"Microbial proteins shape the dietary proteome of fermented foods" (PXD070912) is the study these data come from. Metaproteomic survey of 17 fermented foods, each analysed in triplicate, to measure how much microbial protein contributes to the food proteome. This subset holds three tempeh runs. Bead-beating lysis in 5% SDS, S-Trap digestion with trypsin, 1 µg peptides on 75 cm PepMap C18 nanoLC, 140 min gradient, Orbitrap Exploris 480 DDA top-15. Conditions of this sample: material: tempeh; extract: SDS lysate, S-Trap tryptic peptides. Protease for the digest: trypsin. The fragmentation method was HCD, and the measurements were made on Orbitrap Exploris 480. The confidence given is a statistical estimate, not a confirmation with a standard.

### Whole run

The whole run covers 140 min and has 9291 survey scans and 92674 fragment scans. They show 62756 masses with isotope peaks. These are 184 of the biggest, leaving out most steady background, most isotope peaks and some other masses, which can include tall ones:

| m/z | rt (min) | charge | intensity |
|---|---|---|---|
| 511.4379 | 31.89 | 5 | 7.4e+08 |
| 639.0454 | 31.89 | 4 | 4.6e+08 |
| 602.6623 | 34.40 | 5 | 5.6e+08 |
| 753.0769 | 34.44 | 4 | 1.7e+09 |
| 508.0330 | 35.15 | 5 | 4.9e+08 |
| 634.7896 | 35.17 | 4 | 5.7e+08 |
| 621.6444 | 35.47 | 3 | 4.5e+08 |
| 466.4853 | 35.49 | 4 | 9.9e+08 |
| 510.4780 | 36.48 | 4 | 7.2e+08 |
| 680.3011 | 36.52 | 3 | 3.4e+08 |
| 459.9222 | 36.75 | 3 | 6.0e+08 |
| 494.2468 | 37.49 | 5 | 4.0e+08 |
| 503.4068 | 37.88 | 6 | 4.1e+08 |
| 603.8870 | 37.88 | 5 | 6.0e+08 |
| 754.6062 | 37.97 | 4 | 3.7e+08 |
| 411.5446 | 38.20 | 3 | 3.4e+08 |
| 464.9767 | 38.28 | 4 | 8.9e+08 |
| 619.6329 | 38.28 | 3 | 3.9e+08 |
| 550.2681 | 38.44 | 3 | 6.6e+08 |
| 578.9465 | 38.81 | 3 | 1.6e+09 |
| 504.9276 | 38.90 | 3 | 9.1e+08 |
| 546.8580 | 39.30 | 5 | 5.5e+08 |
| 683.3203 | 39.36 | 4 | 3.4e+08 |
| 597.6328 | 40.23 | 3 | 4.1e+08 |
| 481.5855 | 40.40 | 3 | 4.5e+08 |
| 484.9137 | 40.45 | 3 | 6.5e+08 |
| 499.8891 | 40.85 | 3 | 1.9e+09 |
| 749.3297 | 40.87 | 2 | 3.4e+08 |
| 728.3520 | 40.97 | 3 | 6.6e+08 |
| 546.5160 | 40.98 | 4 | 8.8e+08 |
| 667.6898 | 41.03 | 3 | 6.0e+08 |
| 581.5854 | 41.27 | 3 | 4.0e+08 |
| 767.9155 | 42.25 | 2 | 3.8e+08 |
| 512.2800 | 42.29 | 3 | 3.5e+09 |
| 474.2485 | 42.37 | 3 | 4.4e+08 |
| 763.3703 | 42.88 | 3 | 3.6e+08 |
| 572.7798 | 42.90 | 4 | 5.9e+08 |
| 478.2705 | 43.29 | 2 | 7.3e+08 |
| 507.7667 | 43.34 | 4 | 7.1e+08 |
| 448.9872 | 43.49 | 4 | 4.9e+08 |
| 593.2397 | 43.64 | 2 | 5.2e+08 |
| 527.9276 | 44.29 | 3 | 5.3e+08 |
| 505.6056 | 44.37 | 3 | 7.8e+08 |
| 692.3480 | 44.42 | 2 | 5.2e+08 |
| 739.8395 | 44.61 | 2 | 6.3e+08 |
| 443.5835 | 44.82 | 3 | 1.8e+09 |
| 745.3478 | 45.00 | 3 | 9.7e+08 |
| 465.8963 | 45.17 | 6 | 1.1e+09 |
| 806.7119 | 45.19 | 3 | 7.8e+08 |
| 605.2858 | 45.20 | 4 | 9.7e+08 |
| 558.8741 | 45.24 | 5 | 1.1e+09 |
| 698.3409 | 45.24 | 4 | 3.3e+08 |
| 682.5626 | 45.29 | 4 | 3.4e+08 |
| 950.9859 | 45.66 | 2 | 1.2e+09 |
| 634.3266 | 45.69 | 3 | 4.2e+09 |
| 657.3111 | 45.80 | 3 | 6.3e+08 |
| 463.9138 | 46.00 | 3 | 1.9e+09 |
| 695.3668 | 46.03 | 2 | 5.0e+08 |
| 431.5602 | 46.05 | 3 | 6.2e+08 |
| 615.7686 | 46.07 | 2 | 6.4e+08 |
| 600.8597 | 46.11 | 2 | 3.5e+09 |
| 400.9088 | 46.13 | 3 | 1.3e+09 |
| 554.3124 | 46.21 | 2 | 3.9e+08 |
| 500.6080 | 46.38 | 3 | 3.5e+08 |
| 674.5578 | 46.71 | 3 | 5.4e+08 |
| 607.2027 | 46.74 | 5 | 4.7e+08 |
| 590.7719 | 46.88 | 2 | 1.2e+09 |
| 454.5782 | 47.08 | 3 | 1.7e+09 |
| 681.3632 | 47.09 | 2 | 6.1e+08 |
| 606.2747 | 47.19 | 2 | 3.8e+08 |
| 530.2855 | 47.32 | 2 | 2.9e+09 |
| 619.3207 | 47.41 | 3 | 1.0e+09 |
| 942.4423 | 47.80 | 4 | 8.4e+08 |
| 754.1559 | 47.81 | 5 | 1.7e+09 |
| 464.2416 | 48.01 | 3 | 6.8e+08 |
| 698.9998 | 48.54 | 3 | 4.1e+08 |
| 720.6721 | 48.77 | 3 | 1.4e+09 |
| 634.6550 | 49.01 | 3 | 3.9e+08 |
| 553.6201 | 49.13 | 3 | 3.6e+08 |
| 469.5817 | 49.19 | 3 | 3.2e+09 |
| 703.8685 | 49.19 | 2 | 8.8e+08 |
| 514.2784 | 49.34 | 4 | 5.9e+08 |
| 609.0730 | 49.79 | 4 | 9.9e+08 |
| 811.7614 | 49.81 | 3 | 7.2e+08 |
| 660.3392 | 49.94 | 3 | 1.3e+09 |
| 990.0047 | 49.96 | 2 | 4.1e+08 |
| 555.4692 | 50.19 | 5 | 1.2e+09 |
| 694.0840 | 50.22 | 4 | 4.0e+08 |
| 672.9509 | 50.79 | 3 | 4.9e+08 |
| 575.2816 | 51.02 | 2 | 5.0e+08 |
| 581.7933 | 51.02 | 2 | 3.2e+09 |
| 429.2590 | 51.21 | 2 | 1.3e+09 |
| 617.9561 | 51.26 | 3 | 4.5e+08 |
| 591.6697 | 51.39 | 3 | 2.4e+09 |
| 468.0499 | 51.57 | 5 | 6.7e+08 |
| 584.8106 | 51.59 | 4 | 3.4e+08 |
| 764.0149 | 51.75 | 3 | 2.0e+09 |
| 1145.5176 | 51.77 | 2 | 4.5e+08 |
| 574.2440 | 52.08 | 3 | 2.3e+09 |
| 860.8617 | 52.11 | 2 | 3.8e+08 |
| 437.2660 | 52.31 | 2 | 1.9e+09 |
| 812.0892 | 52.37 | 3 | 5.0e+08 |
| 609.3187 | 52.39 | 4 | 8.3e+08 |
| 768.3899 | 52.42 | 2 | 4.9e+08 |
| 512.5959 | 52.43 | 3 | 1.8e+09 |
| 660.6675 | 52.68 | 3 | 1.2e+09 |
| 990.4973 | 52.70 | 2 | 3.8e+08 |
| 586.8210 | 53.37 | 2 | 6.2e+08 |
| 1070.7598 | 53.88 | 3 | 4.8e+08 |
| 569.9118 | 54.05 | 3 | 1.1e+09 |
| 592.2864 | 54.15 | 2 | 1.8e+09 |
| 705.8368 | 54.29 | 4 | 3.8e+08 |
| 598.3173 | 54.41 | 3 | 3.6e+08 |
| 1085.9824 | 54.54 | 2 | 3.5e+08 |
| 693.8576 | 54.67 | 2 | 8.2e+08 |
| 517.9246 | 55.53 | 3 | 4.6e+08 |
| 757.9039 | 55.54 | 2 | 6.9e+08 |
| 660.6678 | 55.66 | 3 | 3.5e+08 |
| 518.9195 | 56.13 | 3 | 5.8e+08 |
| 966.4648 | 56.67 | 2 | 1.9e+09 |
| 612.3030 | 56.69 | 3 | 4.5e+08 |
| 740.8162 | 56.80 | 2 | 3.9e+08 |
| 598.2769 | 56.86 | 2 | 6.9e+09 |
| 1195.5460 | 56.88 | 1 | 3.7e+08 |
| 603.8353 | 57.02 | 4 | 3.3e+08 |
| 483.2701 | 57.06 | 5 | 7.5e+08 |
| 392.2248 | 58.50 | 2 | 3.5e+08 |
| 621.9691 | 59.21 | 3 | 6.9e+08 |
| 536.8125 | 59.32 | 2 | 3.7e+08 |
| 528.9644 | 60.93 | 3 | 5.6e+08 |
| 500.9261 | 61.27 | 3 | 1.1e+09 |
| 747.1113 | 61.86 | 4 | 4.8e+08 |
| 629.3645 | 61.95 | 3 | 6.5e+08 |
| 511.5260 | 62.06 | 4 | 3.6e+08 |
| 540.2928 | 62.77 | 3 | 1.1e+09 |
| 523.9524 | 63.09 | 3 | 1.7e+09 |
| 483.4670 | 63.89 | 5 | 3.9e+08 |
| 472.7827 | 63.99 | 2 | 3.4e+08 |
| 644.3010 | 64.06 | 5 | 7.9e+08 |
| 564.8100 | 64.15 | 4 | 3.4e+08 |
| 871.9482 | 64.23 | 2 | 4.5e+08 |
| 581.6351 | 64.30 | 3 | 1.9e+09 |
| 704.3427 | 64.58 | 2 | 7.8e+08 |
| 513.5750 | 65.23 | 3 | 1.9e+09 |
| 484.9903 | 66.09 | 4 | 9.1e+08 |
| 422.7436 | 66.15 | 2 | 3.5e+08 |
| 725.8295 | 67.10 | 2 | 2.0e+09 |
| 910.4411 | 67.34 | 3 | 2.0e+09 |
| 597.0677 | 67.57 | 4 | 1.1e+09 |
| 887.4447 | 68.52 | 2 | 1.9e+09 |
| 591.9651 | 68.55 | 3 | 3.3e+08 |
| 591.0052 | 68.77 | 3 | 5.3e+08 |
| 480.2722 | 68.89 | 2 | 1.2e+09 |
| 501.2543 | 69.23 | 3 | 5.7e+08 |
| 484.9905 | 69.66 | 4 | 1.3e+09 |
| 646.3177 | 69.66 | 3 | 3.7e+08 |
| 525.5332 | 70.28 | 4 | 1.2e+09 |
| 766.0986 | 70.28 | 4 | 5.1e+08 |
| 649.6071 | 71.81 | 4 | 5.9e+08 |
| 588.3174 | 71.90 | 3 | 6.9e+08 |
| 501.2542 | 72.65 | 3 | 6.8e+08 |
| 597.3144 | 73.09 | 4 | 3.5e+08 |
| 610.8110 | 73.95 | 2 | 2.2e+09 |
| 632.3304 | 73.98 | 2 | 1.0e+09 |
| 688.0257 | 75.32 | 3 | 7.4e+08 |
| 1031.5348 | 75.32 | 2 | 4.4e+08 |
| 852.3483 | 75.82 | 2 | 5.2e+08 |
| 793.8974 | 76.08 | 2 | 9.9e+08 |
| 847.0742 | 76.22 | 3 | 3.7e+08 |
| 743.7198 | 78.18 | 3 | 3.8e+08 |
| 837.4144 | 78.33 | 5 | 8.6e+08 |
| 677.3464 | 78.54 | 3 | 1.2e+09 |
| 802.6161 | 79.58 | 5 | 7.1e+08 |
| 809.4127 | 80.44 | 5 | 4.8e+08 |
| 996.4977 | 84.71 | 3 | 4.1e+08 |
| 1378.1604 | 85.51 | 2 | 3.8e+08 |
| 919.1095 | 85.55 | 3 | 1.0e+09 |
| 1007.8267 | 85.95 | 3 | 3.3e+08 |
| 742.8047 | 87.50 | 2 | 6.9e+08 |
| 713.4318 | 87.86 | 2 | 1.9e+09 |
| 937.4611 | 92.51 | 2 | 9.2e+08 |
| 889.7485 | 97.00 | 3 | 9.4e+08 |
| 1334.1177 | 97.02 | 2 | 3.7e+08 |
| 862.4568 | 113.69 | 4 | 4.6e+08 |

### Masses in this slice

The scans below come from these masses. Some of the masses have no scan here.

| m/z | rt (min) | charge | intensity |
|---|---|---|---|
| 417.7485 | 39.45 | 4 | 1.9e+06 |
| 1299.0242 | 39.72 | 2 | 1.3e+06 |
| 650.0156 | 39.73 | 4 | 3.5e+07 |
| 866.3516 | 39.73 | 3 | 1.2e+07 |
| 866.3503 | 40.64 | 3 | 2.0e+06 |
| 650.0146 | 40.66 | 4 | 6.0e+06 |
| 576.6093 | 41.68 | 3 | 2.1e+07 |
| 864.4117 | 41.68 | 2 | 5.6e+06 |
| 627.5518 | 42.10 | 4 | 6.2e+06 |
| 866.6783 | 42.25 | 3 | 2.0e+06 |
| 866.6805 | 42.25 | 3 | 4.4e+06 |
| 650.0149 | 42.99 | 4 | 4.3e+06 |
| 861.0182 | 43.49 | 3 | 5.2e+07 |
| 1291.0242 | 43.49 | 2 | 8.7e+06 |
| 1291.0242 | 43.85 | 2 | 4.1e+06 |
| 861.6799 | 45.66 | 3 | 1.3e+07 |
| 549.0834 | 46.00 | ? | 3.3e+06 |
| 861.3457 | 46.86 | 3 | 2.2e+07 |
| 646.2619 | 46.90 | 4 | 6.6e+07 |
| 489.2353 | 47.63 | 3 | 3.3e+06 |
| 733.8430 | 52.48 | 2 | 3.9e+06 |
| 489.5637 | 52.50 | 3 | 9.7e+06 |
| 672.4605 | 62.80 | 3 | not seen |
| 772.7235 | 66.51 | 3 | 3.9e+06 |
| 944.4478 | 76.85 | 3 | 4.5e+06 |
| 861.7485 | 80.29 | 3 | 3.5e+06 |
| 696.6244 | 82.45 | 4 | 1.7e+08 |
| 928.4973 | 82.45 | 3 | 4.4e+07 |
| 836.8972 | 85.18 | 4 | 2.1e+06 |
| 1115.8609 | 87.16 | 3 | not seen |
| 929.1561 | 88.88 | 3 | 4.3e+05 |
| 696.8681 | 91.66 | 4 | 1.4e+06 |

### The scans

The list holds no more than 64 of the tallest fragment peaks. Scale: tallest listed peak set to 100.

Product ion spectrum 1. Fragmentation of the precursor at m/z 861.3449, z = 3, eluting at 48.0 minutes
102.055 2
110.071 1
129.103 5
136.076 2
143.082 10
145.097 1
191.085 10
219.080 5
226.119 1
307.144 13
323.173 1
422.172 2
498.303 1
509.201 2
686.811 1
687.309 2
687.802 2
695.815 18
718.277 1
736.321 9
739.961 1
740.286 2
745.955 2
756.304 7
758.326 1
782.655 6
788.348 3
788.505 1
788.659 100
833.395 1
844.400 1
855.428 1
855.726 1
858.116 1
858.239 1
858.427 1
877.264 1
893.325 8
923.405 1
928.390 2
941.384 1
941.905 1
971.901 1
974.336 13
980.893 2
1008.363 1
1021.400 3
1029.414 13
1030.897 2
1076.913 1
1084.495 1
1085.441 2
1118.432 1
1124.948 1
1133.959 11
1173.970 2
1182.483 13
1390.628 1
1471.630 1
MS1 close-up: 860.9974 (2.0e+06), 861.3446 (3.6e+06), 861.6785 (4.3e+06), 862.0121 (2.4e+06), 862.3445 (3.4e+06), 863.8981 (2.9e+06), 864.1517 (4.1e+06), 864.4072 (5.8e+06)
Marked peaks: y19+++ = 788.659, y11++ = 695.815, y2 = 307.144, y19++ = 1182.483, y18++ = 1133.959, a2 = 191.085, y7 = 893.325, y18+++ = 756.304, y1-H2O = 129.103, b2 = 219.080, y16++ = 1021.400, imm E = 102.055, y19-NH3++ = 1173.970, y11-NH3++ = 687.309, y17++ = 1085.441, y4 = 509.201, y3 = 422.172, y15++ = 941.384, DIRL internal = 498.303, y11-H2O++ = 686.811, y8 = 1008.363, y11 = 1390.628, y17-NH3++ = 1076.913, imm H = 110.071, PPQ internal = 323.173, y18-H2O++ = 1124.948
Match: SMPPQC(cam)SC(cam)EDIRLN(deam)SC(cam)HSDC(cam)K (very strong)

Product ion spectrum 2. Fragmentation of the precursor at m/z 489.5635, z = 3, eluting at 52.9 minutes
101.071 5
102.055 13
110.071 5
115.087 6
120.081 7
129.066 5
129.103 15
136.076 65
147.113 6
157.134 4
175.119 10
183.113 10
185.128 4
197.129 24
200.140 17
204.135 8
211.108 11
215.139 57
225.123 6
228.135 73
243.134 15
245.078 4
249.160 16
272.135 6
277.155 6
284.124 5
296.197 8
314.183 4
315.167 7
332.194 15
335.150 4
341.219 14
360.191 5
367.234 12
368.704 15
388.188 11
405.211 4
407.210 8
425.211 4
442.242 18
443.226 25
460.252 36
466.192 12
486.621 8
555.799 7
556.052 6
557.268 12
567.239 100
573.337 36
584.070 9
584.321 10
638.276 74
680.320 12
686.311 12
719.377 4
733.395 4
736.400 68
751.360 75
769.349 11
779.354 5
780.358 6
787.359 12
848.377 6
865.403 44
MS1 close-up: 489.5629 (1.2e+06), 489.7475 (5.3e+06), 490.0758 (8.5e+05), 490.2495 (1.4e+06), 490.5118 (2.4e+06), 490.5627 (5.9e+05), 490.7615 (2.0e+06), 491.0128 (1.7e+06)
Marked peaks: y4 = 567.239, b11-NH3++ = 638.276, b4 = 442.242, imm E = 102.055, y5 = 680.320, b7 = 787.359, b6 = 686.311, b5 = 557.268, b7-H2O = 769.349, y1 = 175.119, y3 = 407.210, b2 = 272.135, y4++ = 284.124, b4-NH3 = 425.211, b6-NH3++ = 335.150
Match: RN(deam)GIDETIC(cam)TMR (strong)

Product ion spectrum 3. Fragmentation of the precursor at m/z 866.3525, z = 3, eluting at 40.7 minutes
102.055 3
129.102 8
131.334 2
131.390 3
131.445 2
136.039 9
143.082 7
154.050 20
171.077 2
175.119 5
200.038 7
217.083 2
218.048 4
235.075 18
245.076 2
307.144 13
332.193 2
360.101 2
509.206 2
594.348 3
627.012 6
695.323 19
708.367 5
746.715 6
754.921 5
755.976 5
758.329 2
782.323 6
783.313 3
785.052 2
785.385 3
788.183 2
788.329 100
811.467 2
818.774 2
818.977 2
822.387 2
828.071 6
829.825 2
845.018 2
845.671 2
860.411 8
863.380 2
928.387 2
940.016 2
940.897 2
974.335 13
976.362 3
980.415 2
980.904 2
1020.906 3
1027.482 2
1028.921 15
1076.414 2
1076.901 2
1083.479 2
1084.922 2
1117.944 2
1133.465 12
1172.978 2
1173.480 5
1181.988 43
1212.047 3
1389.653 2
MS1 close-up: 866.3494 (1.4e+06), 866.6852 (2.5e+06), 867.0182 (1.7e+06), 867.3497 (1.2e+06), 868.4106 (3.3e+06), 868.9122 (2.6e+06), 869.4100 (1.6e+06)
Marked peaks: y19+++ = 788.329, y19++ = 1181.988, y11++ = 695.323, b2 = 235.075, y2 = 307.144, y18++ = 1133.465, y1-H2O = 129.102, y18+++ = 755.976, y19-NH3++ = 1173.480, y16++ = 1020.906, imm E = 102.055, y17++ = 1084.922, y19-H2O++ = 1172.978, prec-CH4SO+++ = 845.018, y17-NH3++ = 1076.414, y11 = 1389.653, y15++ = 940.897, y4 = 509.206, b2-CH4SO = 171.077
Match: SM(ox)PPQC(cam)SC(cam)EDIRLNSC(cam)HSDC(cam)K (strong)

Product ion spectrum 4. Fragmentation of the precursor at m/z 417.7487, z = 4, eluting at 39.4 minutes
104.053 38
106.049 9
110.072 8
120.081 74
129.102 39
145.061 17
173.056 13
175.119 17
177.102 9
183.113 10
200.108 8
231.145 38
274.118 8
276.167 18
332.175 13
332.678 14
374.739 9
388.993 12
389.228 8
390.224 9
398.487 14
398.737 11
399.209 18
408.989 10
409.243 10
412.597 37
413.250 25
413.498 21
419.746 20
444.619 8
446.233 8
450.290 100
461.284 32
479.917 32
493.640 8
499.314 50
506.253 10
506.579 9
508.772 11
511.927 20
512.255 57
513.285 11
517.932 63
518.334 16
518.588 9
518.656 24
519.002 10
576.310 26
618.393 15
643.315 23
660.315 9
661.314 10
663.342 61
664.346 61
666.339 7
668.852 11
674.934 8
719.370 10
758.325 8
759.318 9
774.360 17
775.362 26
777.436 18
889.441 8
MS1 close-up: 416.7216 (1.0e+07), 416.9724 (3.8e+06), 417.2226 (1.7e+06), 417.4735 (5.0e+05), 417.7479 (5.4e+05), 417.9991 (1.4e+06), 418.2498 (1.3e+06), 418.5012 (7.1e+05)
Marked peaks: y11+++ = 450.290, imm F = 120.081, y12+++ = 499.314, y10+++ = 412.597, prec-H2O++++ = 413.250, prec-NH3++++ = 413.498, y7++ = 419.746, y3 = 399.209, a2 = 145.061, y1 = 175.119, y10++ = 618.393, b2 = 173.056, y13++++ = 388.993, y12++++ = 374.739, imm H = 110.072, y3++ = 200.108, y11++ = 674.934
Match: DGFIIRKPTKIHSR (strong)

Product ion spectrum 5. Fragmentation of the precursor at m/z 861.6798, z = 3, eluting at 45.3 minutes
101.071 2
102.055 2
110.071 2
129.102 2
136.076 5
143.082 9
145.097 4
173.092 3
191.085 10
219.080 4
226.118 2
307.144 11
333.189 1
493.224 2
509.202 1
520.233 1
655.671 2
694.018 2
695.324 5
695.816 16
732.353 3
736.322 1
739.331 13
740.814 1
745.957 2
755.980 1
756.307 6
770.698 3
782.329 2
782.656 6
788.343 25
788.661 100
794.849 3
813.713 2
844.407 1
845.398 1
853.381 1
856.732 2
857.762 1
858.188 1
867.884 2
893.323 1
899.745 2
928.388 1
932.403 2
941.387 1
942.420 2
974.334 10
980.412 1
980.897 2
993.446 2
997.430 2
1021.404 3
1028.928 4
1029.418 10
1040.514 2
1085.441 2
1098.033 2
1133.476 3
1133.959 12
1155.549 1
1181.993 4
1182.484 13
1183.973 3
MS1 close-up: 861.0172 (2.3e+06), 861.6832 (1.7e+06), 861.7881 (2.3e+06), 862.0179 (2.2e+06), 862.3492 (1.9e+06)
Marked peaks: y19+++ = 788.661, y11++ = 695.816, y19++ = 1182.484, y18++ = 1133.959, y2 = 307.144, a2 = 191.085, y18+++ = 756.307, b2 = 219.080, y16++ = 1021.404, y1-H2O = 129.102, imm Q = 101.071, imm H = 110.071, imm E = 102.055, y17++ = 1085.441, y7 = 893.323, y4 = 509.202, y15++ = 941.387
Match: SMPPQC(cam)SC(cam)EDIRLN(deam)SC(cam)HSDC(cam)K selected as M+1 (strong)

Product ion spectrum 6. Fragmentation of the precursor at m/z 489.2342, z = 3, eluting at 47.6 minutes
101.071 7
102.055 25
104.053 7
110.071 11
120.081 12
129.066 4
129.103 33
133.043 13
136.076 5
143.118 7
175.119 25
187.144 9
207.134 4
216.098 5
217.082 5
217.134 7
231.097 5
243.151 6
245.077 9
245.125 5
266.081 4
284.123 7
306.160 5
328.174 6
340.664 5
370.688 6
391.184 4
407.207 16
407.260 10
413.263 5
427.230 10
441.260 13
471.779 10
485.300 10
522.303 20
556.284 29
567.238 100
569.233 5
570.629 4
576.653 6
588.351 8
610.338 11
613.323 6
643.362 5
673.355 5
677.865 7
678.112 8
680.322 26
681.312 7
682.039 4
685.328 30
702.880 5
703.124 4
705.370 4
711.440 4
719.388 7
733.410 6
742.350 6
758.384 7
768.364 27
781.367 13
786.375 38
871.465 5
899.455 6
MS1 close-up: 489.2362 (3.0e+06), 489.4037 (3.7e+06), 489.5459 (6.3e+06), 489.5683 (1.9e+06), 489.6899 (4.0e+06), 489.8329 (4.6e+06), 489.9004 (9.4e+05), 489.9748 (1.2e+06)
Relative to scan 2, the neutral mass is about 0.99 Da lighter. Shared peaks include scan 2's y1, y3, y4, y4++ and y5. Shifted by that mass: scan 2's b4 to 441.260, b5 to 556.284, b6 to 685.328, b7 to 786.375.
Marked peaks: y4 = 567.238, b7 = 786.375, b6 = 685.328, b5 = 556.284, b7-H2O = 768.364, y5 = 680.322, imm E = 102.055, y1 = 175.119, y3 = 407.207, y6 = 781.367, imm C(cam) = 133.043, b4 = 441.260, DE internal = 245.077, imm M = 104.053, y4++ = 284.123, a7 = 758.384, b3 = 328.174, b8 = 899.455, y2 = 306.160, y5++ = 340.664, a8 = 871.465, ET internal = 231.097, DE-CO internal = 217.082, a4 = 413.263, y6++ = 391.184
Match: RNGIDETIC(cam)TMR (very strong)

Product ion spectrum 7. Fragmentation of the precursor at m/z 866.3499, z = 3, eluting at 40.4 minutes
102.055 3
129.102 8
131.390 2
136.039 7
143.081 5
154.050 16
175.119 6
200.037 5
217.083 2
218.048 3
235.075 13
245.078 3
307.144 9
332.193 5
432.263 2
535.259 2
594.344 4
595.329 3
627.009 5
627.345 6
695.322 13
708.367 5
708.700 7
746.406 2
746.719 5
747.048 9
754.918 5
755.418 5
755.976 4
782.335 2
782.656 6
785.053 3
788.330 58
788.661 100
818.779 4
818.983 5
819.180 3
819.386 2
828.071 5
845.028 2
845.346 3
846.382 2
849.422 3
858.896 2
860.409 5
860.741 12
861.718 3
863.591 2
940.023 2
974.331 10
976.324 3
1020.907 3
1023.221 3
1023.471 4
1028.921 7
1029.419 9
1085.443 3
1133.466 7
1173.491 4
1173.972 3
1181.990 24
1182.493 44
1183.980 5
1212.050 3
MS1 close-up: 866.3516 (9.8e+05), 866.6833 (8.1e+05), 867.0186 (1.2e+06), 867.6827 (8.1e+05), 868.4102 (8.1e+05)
The same precursor as scan 3 and at about the same time. The peaks in common include scan 3's b2, y2, y11++, y16++, y18++, y18+++, y19++ and y19+++.
Marked peaks: y19+++ 13C = 788.661, y19+++ = 788.330, y19++ 13C = 1182.493, y19++ = 1181.990, b2 = 235.075, y11++ = 695.322, y2 = 307.144, y1-H2O = 129.102, y18++ = 1133.466, y18+++ = 755.976, imm E = 102.055, y16++ = 1020.907
Match: SM(ox)PPQC(cam)SC(cam)EDIRLNSC(cam)HSDC(cam)K (strong)

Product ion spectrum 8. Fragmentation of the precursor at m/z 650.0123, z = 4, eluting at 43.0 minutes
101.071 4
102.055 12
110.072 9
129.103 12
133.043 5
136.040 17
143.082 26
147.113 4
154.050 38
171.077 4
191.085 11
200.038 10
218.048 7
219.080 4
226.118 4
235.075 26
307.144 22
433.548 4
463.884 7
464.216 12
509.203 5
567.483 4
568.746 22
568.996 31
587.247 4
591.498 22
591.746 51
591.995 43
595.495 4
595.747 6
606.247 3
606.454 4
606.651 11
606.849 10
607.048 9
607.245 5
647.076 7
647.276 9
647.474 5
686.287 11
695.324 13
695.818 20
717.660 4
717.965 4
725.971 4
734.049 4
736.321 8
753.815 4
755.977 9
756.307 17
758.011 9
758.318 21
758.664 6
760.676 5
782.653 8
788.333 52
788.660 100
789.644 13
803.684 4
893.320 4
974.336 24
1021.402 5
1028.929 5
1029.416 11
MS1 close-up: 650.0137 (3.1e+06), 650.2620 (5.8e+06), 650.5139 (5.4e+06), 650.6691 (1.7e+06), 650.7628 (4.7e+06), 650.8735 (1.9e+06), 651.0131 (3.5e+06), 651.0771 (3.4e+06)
The same neutral mass as scan 7, at another charge, but 3 min later. Shared peaks include that scan's b2, y2, y11++, y18+++ and y19+++.
Marked peaks: y19+++ = 788.333, y19++++ 13C = 591.746, y19++++ 13C2 = 591.995, b2 = 235.075, y19++++ = 591.498, y2 = 307.144, y18+++ 13C = 756.307, y11++ = 695.324, y11+++ 13C = 464.216, imm E = 102.055, y1-H2O = 129.103, y18+++ = 755.977, imm H = 110.072, y11+++ = 463.884, imm C(cam) = 133.043, y4 = 509.203, y7 = 893.320, b2-CH4SO = 171.077, imm Q = 101.071, y1 = 147.113
Match: SM(ox)PPQC(cam)SC(cam)EDIRLNSC(cam)HSDC(cam)K (strong)

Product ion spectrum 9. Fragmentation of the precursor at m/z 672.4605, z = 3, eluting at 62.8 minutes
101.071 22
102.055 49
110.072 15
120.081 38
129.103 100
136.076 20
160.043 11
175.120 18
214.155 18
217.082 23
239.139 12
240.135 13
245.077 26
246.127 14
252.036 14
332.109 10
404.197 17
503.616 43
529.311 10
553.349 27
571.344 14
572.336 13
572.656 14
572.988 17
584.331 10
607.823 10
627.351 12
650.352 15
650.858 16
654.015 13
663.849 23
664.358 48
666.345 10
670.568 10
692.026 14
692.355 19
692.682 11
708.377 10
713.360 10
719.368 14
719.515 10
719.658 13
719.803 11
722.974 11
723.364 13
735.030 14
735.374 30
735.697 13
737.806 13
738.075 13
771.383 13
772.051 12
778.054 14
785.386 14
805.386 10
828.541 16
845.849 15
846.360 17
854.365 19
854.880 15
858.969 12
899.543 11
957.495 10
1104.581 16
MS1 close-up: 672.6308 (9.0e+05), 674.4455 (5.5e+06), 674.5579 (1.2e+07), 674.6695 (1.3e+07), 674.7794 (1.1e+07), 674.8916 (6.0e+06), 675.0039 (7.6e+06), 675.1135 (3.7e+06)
Marked peaks: no ion series assigned
Match: unidentified

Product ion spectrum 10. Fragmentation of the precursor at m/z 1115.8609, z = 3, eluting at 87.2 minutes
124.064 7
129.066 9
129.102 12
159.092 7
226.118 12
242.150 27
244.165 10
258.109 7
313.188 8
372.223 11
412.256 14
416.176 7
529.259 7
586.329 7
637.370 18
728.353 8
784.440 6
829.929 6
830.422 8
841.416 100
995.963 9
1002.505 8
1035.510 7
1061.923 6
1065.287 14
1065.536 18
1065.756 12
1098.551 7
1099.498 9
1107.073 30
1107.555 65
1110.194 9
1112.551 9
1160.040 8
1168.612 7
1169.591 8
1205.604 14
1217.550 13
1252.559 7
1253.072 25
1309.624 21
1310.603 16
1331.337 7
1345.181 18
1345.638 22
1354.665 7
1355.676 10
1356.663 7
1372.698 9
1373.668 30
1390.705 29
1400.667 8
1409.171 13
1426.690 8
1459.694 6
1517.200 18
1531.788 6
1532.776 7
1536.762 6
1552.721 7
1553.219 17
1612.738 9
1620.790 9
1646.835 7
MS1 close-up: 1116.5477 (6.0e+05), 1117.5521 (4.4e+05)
Marked peaks: no ion series assigned
Match: unknown

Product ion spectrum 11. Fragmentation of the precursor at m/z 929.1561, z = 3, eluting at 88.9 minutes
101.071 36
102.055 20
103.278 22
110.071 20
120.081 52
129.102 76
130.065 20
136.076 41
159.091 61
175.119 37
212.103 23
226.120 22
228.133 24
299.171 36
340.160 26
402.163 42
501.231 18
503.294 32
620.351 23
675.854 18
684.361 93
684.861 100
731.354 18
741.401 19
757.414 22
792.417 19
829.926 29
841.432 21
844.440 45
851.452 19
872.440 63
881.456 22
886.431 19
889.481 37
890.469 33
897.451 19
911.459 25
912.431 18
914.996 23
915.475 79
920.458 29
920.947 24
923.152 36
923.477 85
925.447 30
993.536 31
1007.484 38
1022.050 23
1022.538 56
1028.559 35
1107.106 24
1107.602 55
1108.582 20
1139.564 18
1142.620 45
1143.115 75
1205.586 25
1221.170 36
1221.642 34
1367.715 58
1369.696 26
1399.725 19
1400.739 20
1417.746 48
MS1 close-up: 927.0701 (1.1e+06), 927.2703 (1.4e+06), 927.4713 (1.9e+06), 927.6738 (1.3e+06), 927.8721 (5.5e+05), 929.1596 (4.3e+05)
Marked peaks: y12++ 13C = 684.861, y12++ = 684.361, y8 = 915.475, y22++ 13C = 1143.115, y12 = 1367.715, y21++ 13C = 1107.602, imm F = 120.081, b15 = 1417.746, y7 = 844.440, y22++ = 1142.620, b4 = 402.163, b11 = 1007.484, y1 = 175.119, y16++ = 889.481, prec-NH3+++ = 923.152, imm Q = 101.071, GLQ internal = 299.171, y9 = 1028.559, y18++ = 993.536, PNQ internal = 340.160, y21++ = 1107.106, GVA internal = 228.133, y5 = 620.351, y19++ = 1022.050, y6 = 757.414, imm H = 110.071, b15-NH3 = 1400.739, b15-H2O = 1399.725, y8-H2O = 897.451, b5 = 501.231, y12-NH3++ = 675.854
Match: N(deam)TQGVAGLGHAPISLPNQLASHFGLQR selected as M+1 (strong)

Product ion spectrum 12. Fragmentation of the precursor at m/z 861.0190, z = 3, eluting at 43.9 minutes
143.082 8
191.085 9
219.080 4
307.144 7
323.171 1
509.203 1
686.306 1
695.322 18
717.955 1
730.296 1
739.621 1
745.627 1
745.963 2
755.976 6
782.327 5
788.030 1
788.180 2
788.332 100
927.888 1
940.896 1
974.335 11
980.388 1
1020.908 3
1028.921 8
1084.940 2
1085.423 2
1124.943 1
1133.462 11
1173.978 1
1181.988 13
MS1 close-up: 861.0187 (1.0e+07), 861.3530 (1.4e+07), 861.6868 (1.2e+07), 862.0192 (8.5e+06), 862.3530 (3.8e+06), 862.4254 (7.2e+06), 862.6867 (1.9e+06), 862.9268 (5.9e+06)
Relative to scan 1, this peptide measures about 0.98 Da lighter. Recurring here: that scan's b2, y2 and y4. Shifted by that mass, divided by the ion's charge: that scan's y11++ to 695.322, y15++ to 940.896, y16++ to 1020.908, y17++ to 1084.940, y18++ to 1133.462.
Marked peaks: y19+++ = 788.332, y11++ = 695.322, y19++ = 1181.988, y18++ = 1133.462, a2 = 191.085, y2 = 307.144, y18+++ = 755.976, b2 = 219.080, y16++ = 1020.908, y17++ = 1084.940, y15++ = 940.896, y4 = 509.203, y18-NH3++ = 1124.943, PPQ internal = 323.171
Match: SMPPQC(cam)SC(cam)EDIRLNSC(cam)HSDC(cam)K (strong)

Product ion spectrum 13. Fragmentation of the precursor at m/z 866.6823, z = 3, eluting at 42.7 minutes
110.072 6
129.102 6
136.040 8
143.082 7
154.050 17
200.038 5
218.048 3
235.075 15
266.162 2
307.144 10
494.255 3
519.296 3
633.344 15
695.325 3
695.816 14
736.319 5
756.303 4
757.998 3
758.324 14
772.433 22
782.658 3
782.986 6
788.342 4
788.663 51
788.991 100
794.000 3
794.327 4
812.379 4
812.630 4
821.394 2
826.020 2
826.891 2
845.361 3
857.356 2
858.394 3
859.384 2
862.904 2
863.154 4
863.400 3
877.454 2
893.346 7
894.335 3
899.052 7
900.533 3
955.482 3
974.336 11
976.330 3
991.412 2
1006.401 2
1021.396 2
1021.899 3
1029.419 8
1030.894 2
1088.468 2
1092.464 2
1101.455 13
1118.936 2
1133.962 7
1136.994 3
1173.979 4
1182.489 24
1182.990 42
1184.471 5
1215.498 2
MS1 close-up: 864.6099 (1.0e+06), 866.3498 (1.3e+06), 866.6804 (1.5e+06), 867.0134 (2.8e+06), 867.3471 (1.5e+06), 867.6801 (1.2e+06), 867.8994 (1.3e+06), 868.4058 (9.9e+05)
Compared with scan 3, the neutral mass is about 0.99 Da heavier. Recurring here: that scan's b2 and y2. Moved by the same mass, divided by the ion's charge: that scan's y11++ to 695.816, y16++ to 1021.396, y18++ to 1133.962, y18+++ to 756.303, y19++ to 1182.489.
Marked peaks: y19++ 13C = 1182.990, y19++ = 1182.489, b2 = 235.075, y11++ = 695.816, y2 = 307.144, y18++ = 1133.962, imm H = 110.072, y1-H2O = 129.102, y18+++ = 756.303, y19-NH3++ = 1173.979, y16++ 13C = 1021.899, y16++ = 1021.396
Match: SM(ox)PPQC(cam)SC(cam)EDIRLN(deam)SC(cam)HSDC(cam)K (weak)

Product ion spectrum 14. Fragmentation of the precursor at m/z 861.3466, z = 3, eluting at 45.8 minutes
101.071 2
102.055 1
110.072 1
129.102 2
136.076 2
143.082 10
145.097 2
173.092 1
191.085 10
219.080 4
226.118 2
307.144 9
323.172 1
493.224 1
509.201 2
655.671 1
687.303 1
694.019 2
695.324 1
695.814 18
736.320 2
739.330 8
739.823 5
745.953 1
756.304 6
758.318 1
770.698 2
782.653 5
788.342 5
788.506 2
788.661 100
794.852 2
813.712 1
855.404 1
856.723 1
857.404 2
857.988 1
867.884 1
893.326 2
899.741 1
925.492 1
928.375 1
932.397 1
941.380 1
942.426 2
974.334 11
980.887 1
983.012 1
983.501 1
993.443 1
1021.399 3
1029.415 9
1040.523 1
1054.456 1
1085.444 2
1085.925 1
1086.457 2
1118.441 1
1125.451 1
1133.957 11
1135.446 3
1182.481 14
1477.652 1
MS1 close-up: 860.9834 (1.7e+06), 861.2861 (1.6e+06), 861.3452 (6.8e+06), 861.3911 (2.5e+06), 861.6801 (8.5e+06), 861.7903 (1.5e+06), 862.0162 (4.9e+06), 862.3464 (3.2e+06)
Same precursor as scan 1, but 2 min earlier. The peaks in common include scan 1's y7, y11++, y15++, y16++, y18++, y18+++, y19++ and y19+++.
Marked peaks: y19+++ = 788.661, y11++ = 695.814, y19++ = 1182.481, y18++ = 1133.957, a2 = 191.085, y2 = 307.144, y18+++ = 756.304, b2 = 219.080, y16++ = 1021.399, y7 = 893.326, y1-H2O = 129.102, imm Q = 101.071, y4 = 509.201, imm H = 110.072, imm E = 102.055, y11-NH3++ = 687.303, y18-NH3++ = 1125.451, y15++ = 941.380, PPQ internal = 323.172
Match: SMPPQC(cam)SC(cam)EDIRLN(deam)SC(cam)HSDC(cam)K (strong)

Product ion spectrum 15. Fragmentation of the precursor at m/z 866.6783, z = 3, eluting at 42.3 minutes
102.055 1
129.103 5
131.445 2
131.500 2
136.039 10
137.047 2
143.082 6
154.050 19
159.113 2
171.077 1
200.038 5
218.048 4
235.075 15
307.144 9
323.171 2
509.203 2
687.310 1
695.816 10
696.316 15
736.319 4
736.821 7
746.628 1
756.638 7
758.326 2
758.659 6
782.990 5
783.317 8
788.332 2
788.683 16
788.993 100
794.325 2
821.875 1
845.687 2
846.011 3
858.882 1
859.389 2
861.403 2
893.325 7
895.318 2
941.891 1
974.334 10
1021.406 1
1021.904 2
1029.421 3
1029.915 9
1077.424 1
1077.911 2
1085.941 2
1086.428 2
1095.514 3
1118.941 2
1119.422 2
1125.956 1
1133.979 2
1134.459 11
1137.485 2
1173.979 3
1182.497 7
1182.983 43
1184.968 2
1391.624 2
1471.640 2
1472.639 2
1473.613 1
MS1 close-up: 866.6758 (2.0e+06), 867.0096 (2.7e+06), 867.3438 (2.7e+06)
Against scan 3, this peptide measures about 0.98 Da heavier. The peaks in common include that scan's b2, y2 and y4. Shifted by that mass, divided by the ion's charge: scan 3's y11++ to 695.816, y16++ to 1021.406.
Marked peaks: b2 = 235.075, y11++ 13C = 696.316, y11++ = 695.816, y2 = 307.144, y7 = 893.325, y1-H2O = 129.103, y16++ 13C = 1021.904, y4 = 509.203, b2-CH4SO = 171.077, imm E = 102.055, y16++ = 1021.406
Match: SM(ox)PPQC(cam)SC(cam)EDIRLN(deam)SC(cam)HSDC(cam)K (strong)

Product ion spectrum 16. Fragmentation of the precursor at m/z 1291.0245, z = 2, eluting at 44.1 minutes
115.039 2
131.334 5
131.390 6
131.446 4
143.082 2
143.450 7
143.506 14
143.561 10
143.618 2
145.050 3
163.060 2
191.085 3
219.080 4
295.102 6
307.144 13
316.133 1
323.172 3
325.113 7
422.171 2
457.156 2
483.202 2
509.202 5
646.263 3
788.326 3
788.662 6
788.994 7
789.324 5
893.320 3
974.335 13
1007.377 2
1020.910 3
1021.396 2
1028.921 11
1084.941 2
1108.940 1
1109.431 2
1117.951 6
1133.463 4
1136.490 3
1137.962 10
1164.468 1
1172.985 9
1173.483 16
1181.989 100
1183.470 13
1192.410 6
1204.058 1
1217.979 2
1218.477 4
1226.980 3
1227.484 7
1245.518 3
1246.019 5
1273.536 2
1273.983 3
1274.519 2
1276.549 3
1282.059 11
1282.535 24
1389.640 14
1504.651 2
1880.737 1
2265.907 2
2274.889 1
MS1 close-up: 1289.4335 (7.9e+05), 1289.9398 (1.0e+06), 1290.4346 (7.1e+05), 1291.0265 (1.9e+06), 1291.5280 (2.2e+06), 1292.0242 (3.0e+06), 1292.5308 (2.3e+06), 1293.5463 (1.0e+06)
Same neutral mass as scan 12, in a different charge state and at about the same time. The peaks in common include scan 12's b2, y2, y4, y16++, y17++, y18++ and y19++.
Marked peaks: y19++ = 1181.989, y19-NH3++ = 1173.483, y11 = 1389.640, y2 = 307.144, b19++ = 1137.962, y19-H2O++ = 1172.985, b10 = 1192.410, y4 = 509.202, y18++ = 1133.463, b2 = 219.080, b20++ 13C = 1218.477, y5 = 646.263, PPQ internal = 323.172, y10 = 1276.549, a2 = 191.085, y7 = 893.320, y16++ = 1020.910, y3 = 422.171, b20++ = 1217.979, y12 = 1504.651, y17++ = 1084.941, PPQC(cam) internal = 483.202, y8 = 1007.377, y18 = 2265.907, y15 = 1880.737, b19 = 2274.889, b3 = 316.133
Match: SMPPQC(cam)SC(cam)EDIRLNSC(cam)HSDC(cam)K (very strong)

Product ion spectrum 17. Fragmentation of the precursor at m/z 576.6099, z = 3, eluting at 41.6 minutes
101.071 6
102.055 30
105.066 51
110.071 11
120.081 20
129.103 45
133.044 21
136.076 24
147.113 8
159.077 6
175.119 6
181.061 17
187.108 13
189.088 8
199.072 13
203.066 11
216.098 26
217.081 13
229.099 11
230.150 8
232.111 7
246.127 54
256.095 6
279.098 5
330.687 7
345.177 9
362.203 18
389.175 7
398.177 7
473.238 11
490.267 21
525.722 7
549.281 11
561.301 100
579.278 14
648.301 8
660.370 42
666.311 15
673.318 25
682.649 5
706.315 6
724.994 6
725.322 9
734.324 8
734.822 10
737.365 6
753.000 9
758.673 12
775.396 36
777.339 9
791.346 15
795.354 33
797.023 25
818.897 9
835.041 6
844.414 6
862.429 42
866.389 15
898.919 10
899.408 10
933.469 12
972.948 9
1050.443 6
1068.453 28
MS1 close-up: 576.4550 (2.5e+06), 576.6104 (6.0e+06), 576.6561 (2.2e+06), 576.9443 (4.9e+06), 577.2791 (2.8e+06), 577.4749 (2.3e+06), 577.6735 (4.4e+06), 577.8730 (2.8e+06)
Marked peaks: y5 = 561.301, y1-H2O = 129.103, y8 = 862.429, y6 = 660.370, y7 = 775.396, b7 = 795.354, imm E = 102.055, b10 = 1068.453, NT internal = 216.098, imm Y = 136.076, y4 = 490.267, y3 = 362.203, b6 = 666.311, b8 = 866.389, b5 = 579.278, SE-H2O internal = 199.072, SE internal = 217.081, y9 = 933.469, y4-NH3 = 473.238, SD internal = 203.066, b3 = 345.177, b7-H2O = 777.339, b6-H2O = 648.301, SE-CO internal = 189.088, b2 = 230.150, y1 = 147.113, b10-H2O++ = 525.722, b7++ = 398.177, b7-H2O++ = 389.175, y6++ = 330.687, b10-H2O = 1050.443, y8-H2O = 844.414, AS internal = 159.077, imm Q = 101.071, DY internal = 279.098
Match: TKDYASEASDVAQNTK (very strong)

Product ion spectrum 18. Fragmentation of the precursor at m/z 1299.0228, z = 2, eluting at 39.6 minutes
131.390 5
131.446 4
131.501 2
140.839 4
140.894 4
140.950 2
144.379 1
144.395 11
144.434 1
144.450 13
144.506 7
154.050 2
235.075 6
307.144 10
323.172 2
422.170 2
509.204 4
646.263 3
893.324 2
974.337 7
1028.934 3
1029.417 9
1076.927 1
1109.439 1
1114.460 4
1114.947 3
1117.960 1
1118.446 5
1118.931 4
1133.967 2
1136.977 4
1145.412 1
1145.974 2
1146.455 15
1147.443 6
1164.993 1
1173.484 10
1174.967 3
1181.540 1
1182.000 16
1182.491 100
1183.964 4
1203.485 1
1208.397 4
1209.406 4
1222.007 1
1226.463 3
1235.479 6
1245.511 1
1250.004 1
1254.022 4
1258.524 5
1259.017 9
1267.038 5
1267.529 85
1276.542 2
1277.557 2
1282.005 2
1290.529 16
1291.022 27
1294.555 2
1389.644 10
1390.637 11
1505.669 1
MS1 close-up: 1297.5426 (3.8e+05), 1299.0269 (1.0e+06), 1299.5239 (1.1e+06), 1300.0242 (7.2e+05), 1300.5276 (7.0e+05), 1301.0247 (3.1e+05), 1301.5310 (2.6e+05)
The same neutral mass as scan 7, in a different charge state. The peaks in common include scan 7's b2, y2 and y19++.
Marked peaks: y19++ = 1182.000, y11 13C = 1390.637, y2 = 307.144, y11 = 1389.644, y19-NH3++ = 1173.484, b2 = 235.075, y4 = 509.204, b10 13C = 1209.406, b10 = 1208.397, y5 = 646.263, y3 = 422.170, y10 = 1276.542, y7 = 893.324
Match: SM(ox)PPQC(cam)SC(cam)EDIRLNSC(cam)HSDC(cam)K (strong)

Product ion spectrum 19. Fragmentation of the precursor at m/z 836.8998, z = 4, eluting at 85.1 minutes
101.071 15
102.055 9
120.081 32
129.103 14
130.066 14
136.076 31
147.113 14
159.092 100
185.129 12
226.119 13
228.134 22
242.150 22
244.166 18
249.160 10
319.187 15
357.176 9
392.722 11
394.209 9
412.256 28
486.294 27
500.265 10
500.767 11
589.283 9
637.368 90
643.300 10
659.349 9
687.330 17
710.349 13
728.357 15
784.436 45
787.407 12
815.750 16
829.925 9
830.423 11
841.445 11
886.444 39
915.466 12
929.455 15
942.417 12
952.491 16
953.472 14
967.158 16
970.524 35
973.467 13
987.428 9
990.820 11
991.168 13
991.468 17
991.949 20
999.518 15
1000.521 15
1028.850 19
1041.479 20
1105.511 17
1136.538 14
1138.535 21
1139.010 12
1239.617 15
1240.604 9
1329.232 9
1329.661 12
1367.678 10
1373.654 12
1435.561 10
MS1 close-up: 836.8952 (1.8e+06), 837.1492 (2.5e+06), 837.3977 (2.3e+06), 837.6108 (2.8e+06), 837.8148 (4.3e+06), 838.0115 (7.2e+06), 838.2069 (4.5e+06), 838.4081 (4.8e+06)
Marked peaks: imm W = 159.092, y6 = 637.368, y7 = 784.436, y8 = 970.524, imm F = 120.081, imm Y = 136.076, y4 = 412.256, b3 = 242.150, y2 = 244.166, a2 = 101.071, y6++ = 319.187, b8 = 728.357, y1-H2O = 129.103, y1 = 147.113, PQ internal = 226.119, b8-H2O = 710.349, AI internal = 185.129, y7++ = 392.722, b9 = 841.445, PQPA internal = 394.209
Match: GAIADTQAIADAC(cam)SSGHVAGYSGDVWFPQPAPK (strong)
Another precursor seems to contribute: LNEC(cam)QLNNLNALEPDHRVESEGGLIQTWNSQHPELK/5 at m/z 837.41, with b2 = 228.134, b3 = 357.176, y4 = 486.294, y8 = 952.491, y10 = 1239.617, y11 = 1367.678

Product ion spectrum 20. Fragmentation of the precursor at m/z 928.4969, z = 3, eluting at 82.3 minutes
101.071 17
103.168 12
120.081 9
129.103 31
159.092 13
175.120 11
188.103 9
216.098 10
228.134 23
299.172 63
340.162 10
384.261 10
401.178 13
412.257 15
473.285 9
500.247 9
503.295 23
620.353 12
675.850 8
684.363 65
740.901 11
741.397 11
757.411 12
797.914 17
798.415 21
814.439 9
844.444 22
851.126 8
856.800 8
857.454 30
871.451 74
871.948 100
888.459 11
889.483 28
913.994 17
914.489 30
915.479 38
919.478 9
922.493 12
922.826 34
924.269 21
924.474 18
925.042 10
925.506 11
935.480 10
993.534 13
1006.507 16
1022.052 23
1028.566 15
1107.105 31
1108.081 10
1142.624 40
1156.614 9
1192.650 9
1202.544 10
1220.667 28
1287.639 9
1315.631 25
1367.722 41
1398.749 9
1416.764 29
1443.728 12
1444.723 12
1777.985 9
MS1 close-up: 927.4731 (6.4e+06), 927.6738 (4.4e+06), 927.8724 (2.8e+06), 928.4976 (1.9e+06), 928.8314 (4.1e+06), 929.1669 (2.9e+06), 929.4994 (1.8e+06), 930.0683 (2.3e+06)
Marked peaks: y12++ = 684.363, GLQ internal = 299.172, y12 = 1367.722, y22++ = 1142.624, y8 = 915.479, prec-NH3+++ = 922.826, y21++ = 1107.105, b15 = 1416.764, y16++ = 889.483, y24++ = 1220.667, GVA internal = 228.134, y19++ = 1022.052, y7 = 844.444, b9 = 798.415, imm Q = 101.071, b11 = 1006.507, y9 = 1028.566, y18++ = 993.534, b4 = 401.178, y6 = 757.411, prec-H2O+++ = 922.493, y5 = 620.353, b8 = 741.397, y1 = 175.120, y13++ = 740.901, PNQ internal = 340.162, b10 = 935.480, b2 = 216.098, b15-H2O = 1398.749, y4 = 473.285, imm F = 120.081, a2 = 188.103, y10 = 1156.614, b5 = 500.247, b17++ = 814.439, y16 = 1777.985, y25+++ = 856.800, y12-NH3++ = 675.850
Match: NTQGVAGLGHAPISLPNQLASHFGLQR (very strong)

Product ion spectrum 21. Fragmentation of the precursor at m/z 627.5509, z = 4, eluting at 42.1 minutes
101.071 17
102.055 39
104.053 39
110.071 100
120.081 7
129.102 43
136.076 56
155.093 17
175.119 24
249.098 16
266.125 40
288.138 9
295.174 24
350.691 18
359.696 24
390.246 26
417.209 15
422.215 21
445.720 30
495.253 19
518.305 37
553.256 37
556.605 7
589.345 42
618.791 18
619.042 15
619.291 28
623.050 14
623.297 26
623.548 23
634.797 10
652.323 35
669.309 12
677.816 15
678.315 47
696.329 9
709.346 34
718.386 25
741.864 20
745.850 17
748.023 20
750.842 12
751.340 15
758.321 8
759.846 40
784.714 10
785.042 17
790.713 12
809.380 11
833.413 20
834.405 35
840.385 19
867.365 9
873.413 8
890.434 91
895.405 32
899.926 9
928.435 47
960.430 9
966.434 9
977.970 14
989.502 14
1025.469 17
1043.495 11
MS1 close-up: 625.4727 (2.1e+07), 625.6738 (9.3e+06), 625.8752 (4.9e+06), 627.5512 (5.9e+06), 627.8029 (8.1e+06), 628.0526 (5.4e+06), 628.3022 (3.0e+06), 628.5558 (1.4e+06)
Marked peaks: imm H = 110.071, y8 = 890.434, imm Y = 136.076, y5 = 589.345, imm E = 102.055, imm M = 104.053, y4 = 518.305, y8++ = 445.720, prec-NH3++++ = 623.297, y3 = 390.246, y6 = 718.386, y1 = 175.119, y6++ = 359.696, y5++ = 295.174, prec-NH3++++ 13C = 623.548, y7 = 833.413, y9++ = 495.253, y6-H2O++ = 350.691, imm Q = 101.071, b14-NH3++ = 751.340, y7++ = 417.209, y9 = 989.502, prec-H2O++++ = 623.050, VGM internal = 288.138, y8-NH3 = 873.413
Match: (ac)-HTGVM(ox)VGMGLKDAYVGDEAQSKR (strong)

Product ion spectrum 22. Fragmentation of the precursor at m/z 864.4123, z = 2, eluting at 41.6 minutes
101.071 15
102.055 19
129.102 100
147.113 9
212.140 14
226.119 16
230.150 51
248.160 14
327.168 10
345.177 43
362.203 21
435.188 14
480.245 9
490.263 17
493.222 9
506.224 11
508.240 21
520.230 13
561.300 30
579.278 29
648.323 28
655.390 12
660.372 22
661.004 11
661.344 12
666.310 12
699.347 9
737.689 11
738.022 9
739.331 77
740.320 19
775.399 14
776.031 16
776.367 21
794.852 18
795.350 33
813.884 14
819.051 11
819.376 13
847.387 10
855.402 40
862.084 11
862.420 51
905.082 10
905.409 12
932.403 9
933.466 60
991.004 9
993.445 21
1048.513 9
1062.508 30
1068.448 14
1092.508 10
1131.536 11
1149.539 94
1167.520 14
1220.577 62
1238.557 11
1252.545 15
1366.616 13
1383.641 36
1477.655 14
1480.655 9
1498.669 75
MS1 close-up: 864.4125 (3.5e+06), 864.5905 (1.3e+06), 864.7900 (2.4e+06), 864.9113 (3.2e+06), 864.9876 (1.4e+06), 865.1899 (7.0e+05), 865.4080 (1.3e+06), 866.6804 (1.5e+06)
Same neutral mass as scan 17, at another charge and at about the same time. The peaks in common include that scan's y1, y3, y4, y5, y6, y7, y8 and y9.
Marked peaks: y1-H2O = 129.102, y11 = 1149.539, y14 = 1498.669, y12 = 1220.577, y9 = 933.466, b2 = 230.150, y8 = 862.420, b3 = 345.177, prec-H2O++ = 855.402, y13 = 1383.641, b7 = 795.350, y10 = 1062.508, y5 = 561.300, b5 = 579.278, y6 = 660.372, y3 = 362.203, b4 = 508.240, imm E = 102.055, y4 = 490.263, imm Q = 101.071, b11 = 1167.520, y15++ = 813.884, b2-H2O = 212.140, y2 = 248.160, b10 = 1068.448, y7 = 775.399, b13 = 1366.616, b6 = 666.310, b12 = 1238.557, y11-H2O = 1131.536, b3-H2O = 327.168, y1 = 147.113, b14 = 1480.655, a4 = 480.245
Match: TKDYASEASDVAQNTK (very strong)

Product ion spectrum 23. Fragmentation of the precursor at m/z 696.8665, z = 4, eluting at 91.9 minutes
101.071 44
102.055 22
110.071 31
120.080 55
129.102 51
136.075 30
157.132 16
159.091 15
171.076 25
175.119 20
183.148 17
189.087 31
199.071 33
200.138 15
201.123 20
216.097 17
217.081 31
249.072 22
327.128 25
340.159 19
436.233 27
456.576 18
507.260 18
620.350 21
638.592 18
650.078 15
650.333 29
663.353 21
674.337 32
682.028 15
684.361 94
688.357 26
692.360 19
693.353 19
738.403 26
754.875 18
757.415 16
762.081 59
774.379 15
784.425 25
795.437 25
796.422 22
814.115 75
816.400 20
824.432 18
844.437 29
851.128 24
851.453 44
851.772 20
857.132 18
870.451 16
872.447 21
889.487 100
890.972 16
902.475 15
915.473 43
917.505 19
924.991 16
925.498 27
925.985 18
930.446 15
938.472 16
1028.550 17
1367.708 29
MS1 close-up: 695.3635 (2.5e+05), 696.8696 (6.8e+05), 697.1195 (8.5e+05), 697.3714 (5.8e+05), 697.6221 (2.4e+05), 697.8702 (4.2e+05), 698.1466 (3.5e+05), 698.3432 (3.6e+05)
Against scan 20, this peptide measures about 0.97 Da heavier. The peaks in common include that scan's y5, y6, y7, y8, y9, y12, y12++ and y16++.
Marked peaks: y16++ = 889.487, y12++ = 684.361, y24+++ = 814.115, y22+++ = 762.081, imm F = 120.080, imm Q = 101.071, y8 = 915.473, b2-H2O = 199.071, a2 = 189.087, b2 = 217.081, imm H = 110.071, y7 = 844.437, y12 = 1367.708, y17++ 13C = 925.498, y21+++ = 738.403, y14++ = 784.425, b3-H2O = 327.128, y5 = 620.350, y1 = 175.119, IS internal = 201.123, prec-H2O++++ = 692.360, PNQ internal = 340.159, y12+++ = 456.576, y9 = 1028.550, y6 = 757.415, y17++ = 924.991, b18-NH3++ = 870.451
Match: N(deam)TQGVAGLGHAPISLPNQLASHFGLQR (moderate); NTQ(deam)GVAGLGHAPISLPNQLASHFGLQR (very weak)

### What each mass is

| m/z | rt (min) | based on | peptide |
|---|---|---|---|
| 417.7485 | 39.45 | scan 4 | DGFIIRKPTKIHSR |
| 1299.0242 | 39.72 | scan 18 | SM(ox)PPQC(cam)SC(cam)EDIRLNSC(cam)HSDC(cam)K |
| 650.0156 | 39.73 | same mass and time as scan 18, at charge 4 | SM(ox)PPQC(cam)SC(cam)EDIRLNSC(cam)HSDC(cam)K |
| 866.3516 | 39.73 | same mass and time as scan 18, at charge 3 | SM(ox)PPQC(cam)SC(cam)EDIRLNSC(cam)HSDC(cam)K |
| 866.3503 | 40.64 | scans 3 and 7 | SM(ox)PPQC(cam)SC(cam)EDIRLNSC(cam)HSDC(cam)K |
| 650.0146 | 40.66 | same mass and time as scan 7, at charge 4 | SM(ox)PPQC(cam)SC(cam)EDIRLNSC(cam)HSDC(cam)K |
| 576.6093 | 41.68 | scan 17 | TKDYASEASDVAQNTK |
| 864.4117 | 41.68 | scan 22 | TKDYASEASDVAQNTK |
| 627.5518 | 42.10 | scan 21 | (ac)-HTGVM(ox)VGMGLKDAYVGDEAQSKR |
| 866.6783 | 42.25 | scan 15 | SM(ox)PPQC(cam)SC(cam)EDIRLN(deam)SC(cam)HSDC(cam)K |
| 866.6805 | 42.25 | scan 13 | SM(ox)PPQC(cam)SC(cam)EDIRLN(deam)SC(cam)HSDC(cam)K (uncertain) |
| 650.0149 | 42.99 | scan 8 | SM(ox)PPQC(cam)SC(cam)EDIRLNSC(cam)HSDC(cam)K |
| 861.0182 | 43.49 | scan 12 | SMPPQC(cam)SC(cam)EDIRLNSC(cam)HSDC(cam)K |
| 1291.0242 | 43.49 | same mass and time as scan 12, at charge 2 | SMPPQC(cam)SC(cam)EDIRLNSC(cam)HSDC(cam)K |
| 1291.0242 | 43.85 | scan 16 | SMPPQC(cam)SC(cam)EDIRLNSC(cam)HSDC(cam)K |
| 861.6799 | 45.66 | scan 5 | SMPPQC(cam)SC(cam)EDIRLN(deam)SC(cam)HSDC(cam)K selected as M+1 |
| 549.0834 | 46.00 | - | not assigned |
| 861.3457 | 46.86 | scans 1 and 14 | SMPPQC(cam)SC(cam)EDIRLN(deam)SC(cam)HSDC(cam)K |
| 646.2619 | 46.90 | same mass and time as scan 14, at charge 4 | SMPPQC(cam)SC(cam)EDIRLN(deam)SC(cam)HSDC(cam)K |
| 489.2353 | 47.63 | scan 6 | RNGIDETIC(cam)TMR |
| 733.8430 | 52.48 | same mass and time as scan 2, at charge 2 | RN(deam)GIDETIC(cam)TMR |
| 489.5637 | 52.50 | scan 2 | RN(deam)GIDETIC(cam)TMR |
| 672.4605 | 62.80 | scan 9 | not assigned |
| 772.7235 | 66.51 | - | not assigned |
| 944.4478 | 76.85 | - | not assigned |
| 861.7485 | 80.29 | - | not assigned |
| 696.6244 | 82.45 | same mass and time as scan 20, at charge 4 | NTQGVAGLGHAPISLPNQLASHFGLQR |
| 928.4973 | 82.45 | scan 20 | NTQGVAGLGHAPISLPNQLASHFGLQR |
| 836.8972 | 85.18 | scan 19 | GAIADTQAIADAC(cam)SSGHVAGYSGDVWFPQPAPK |
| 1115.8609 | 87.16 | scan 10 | not assigned |
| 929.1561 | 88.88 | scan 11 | N(deam)TQGVAGLGHAPISLPNQLASHFGLQR selected as M+1 |
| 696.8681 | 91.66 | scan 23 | N(deam)TQGVAGLGHAPISLPNQLASHFGLQR (site uncertain) |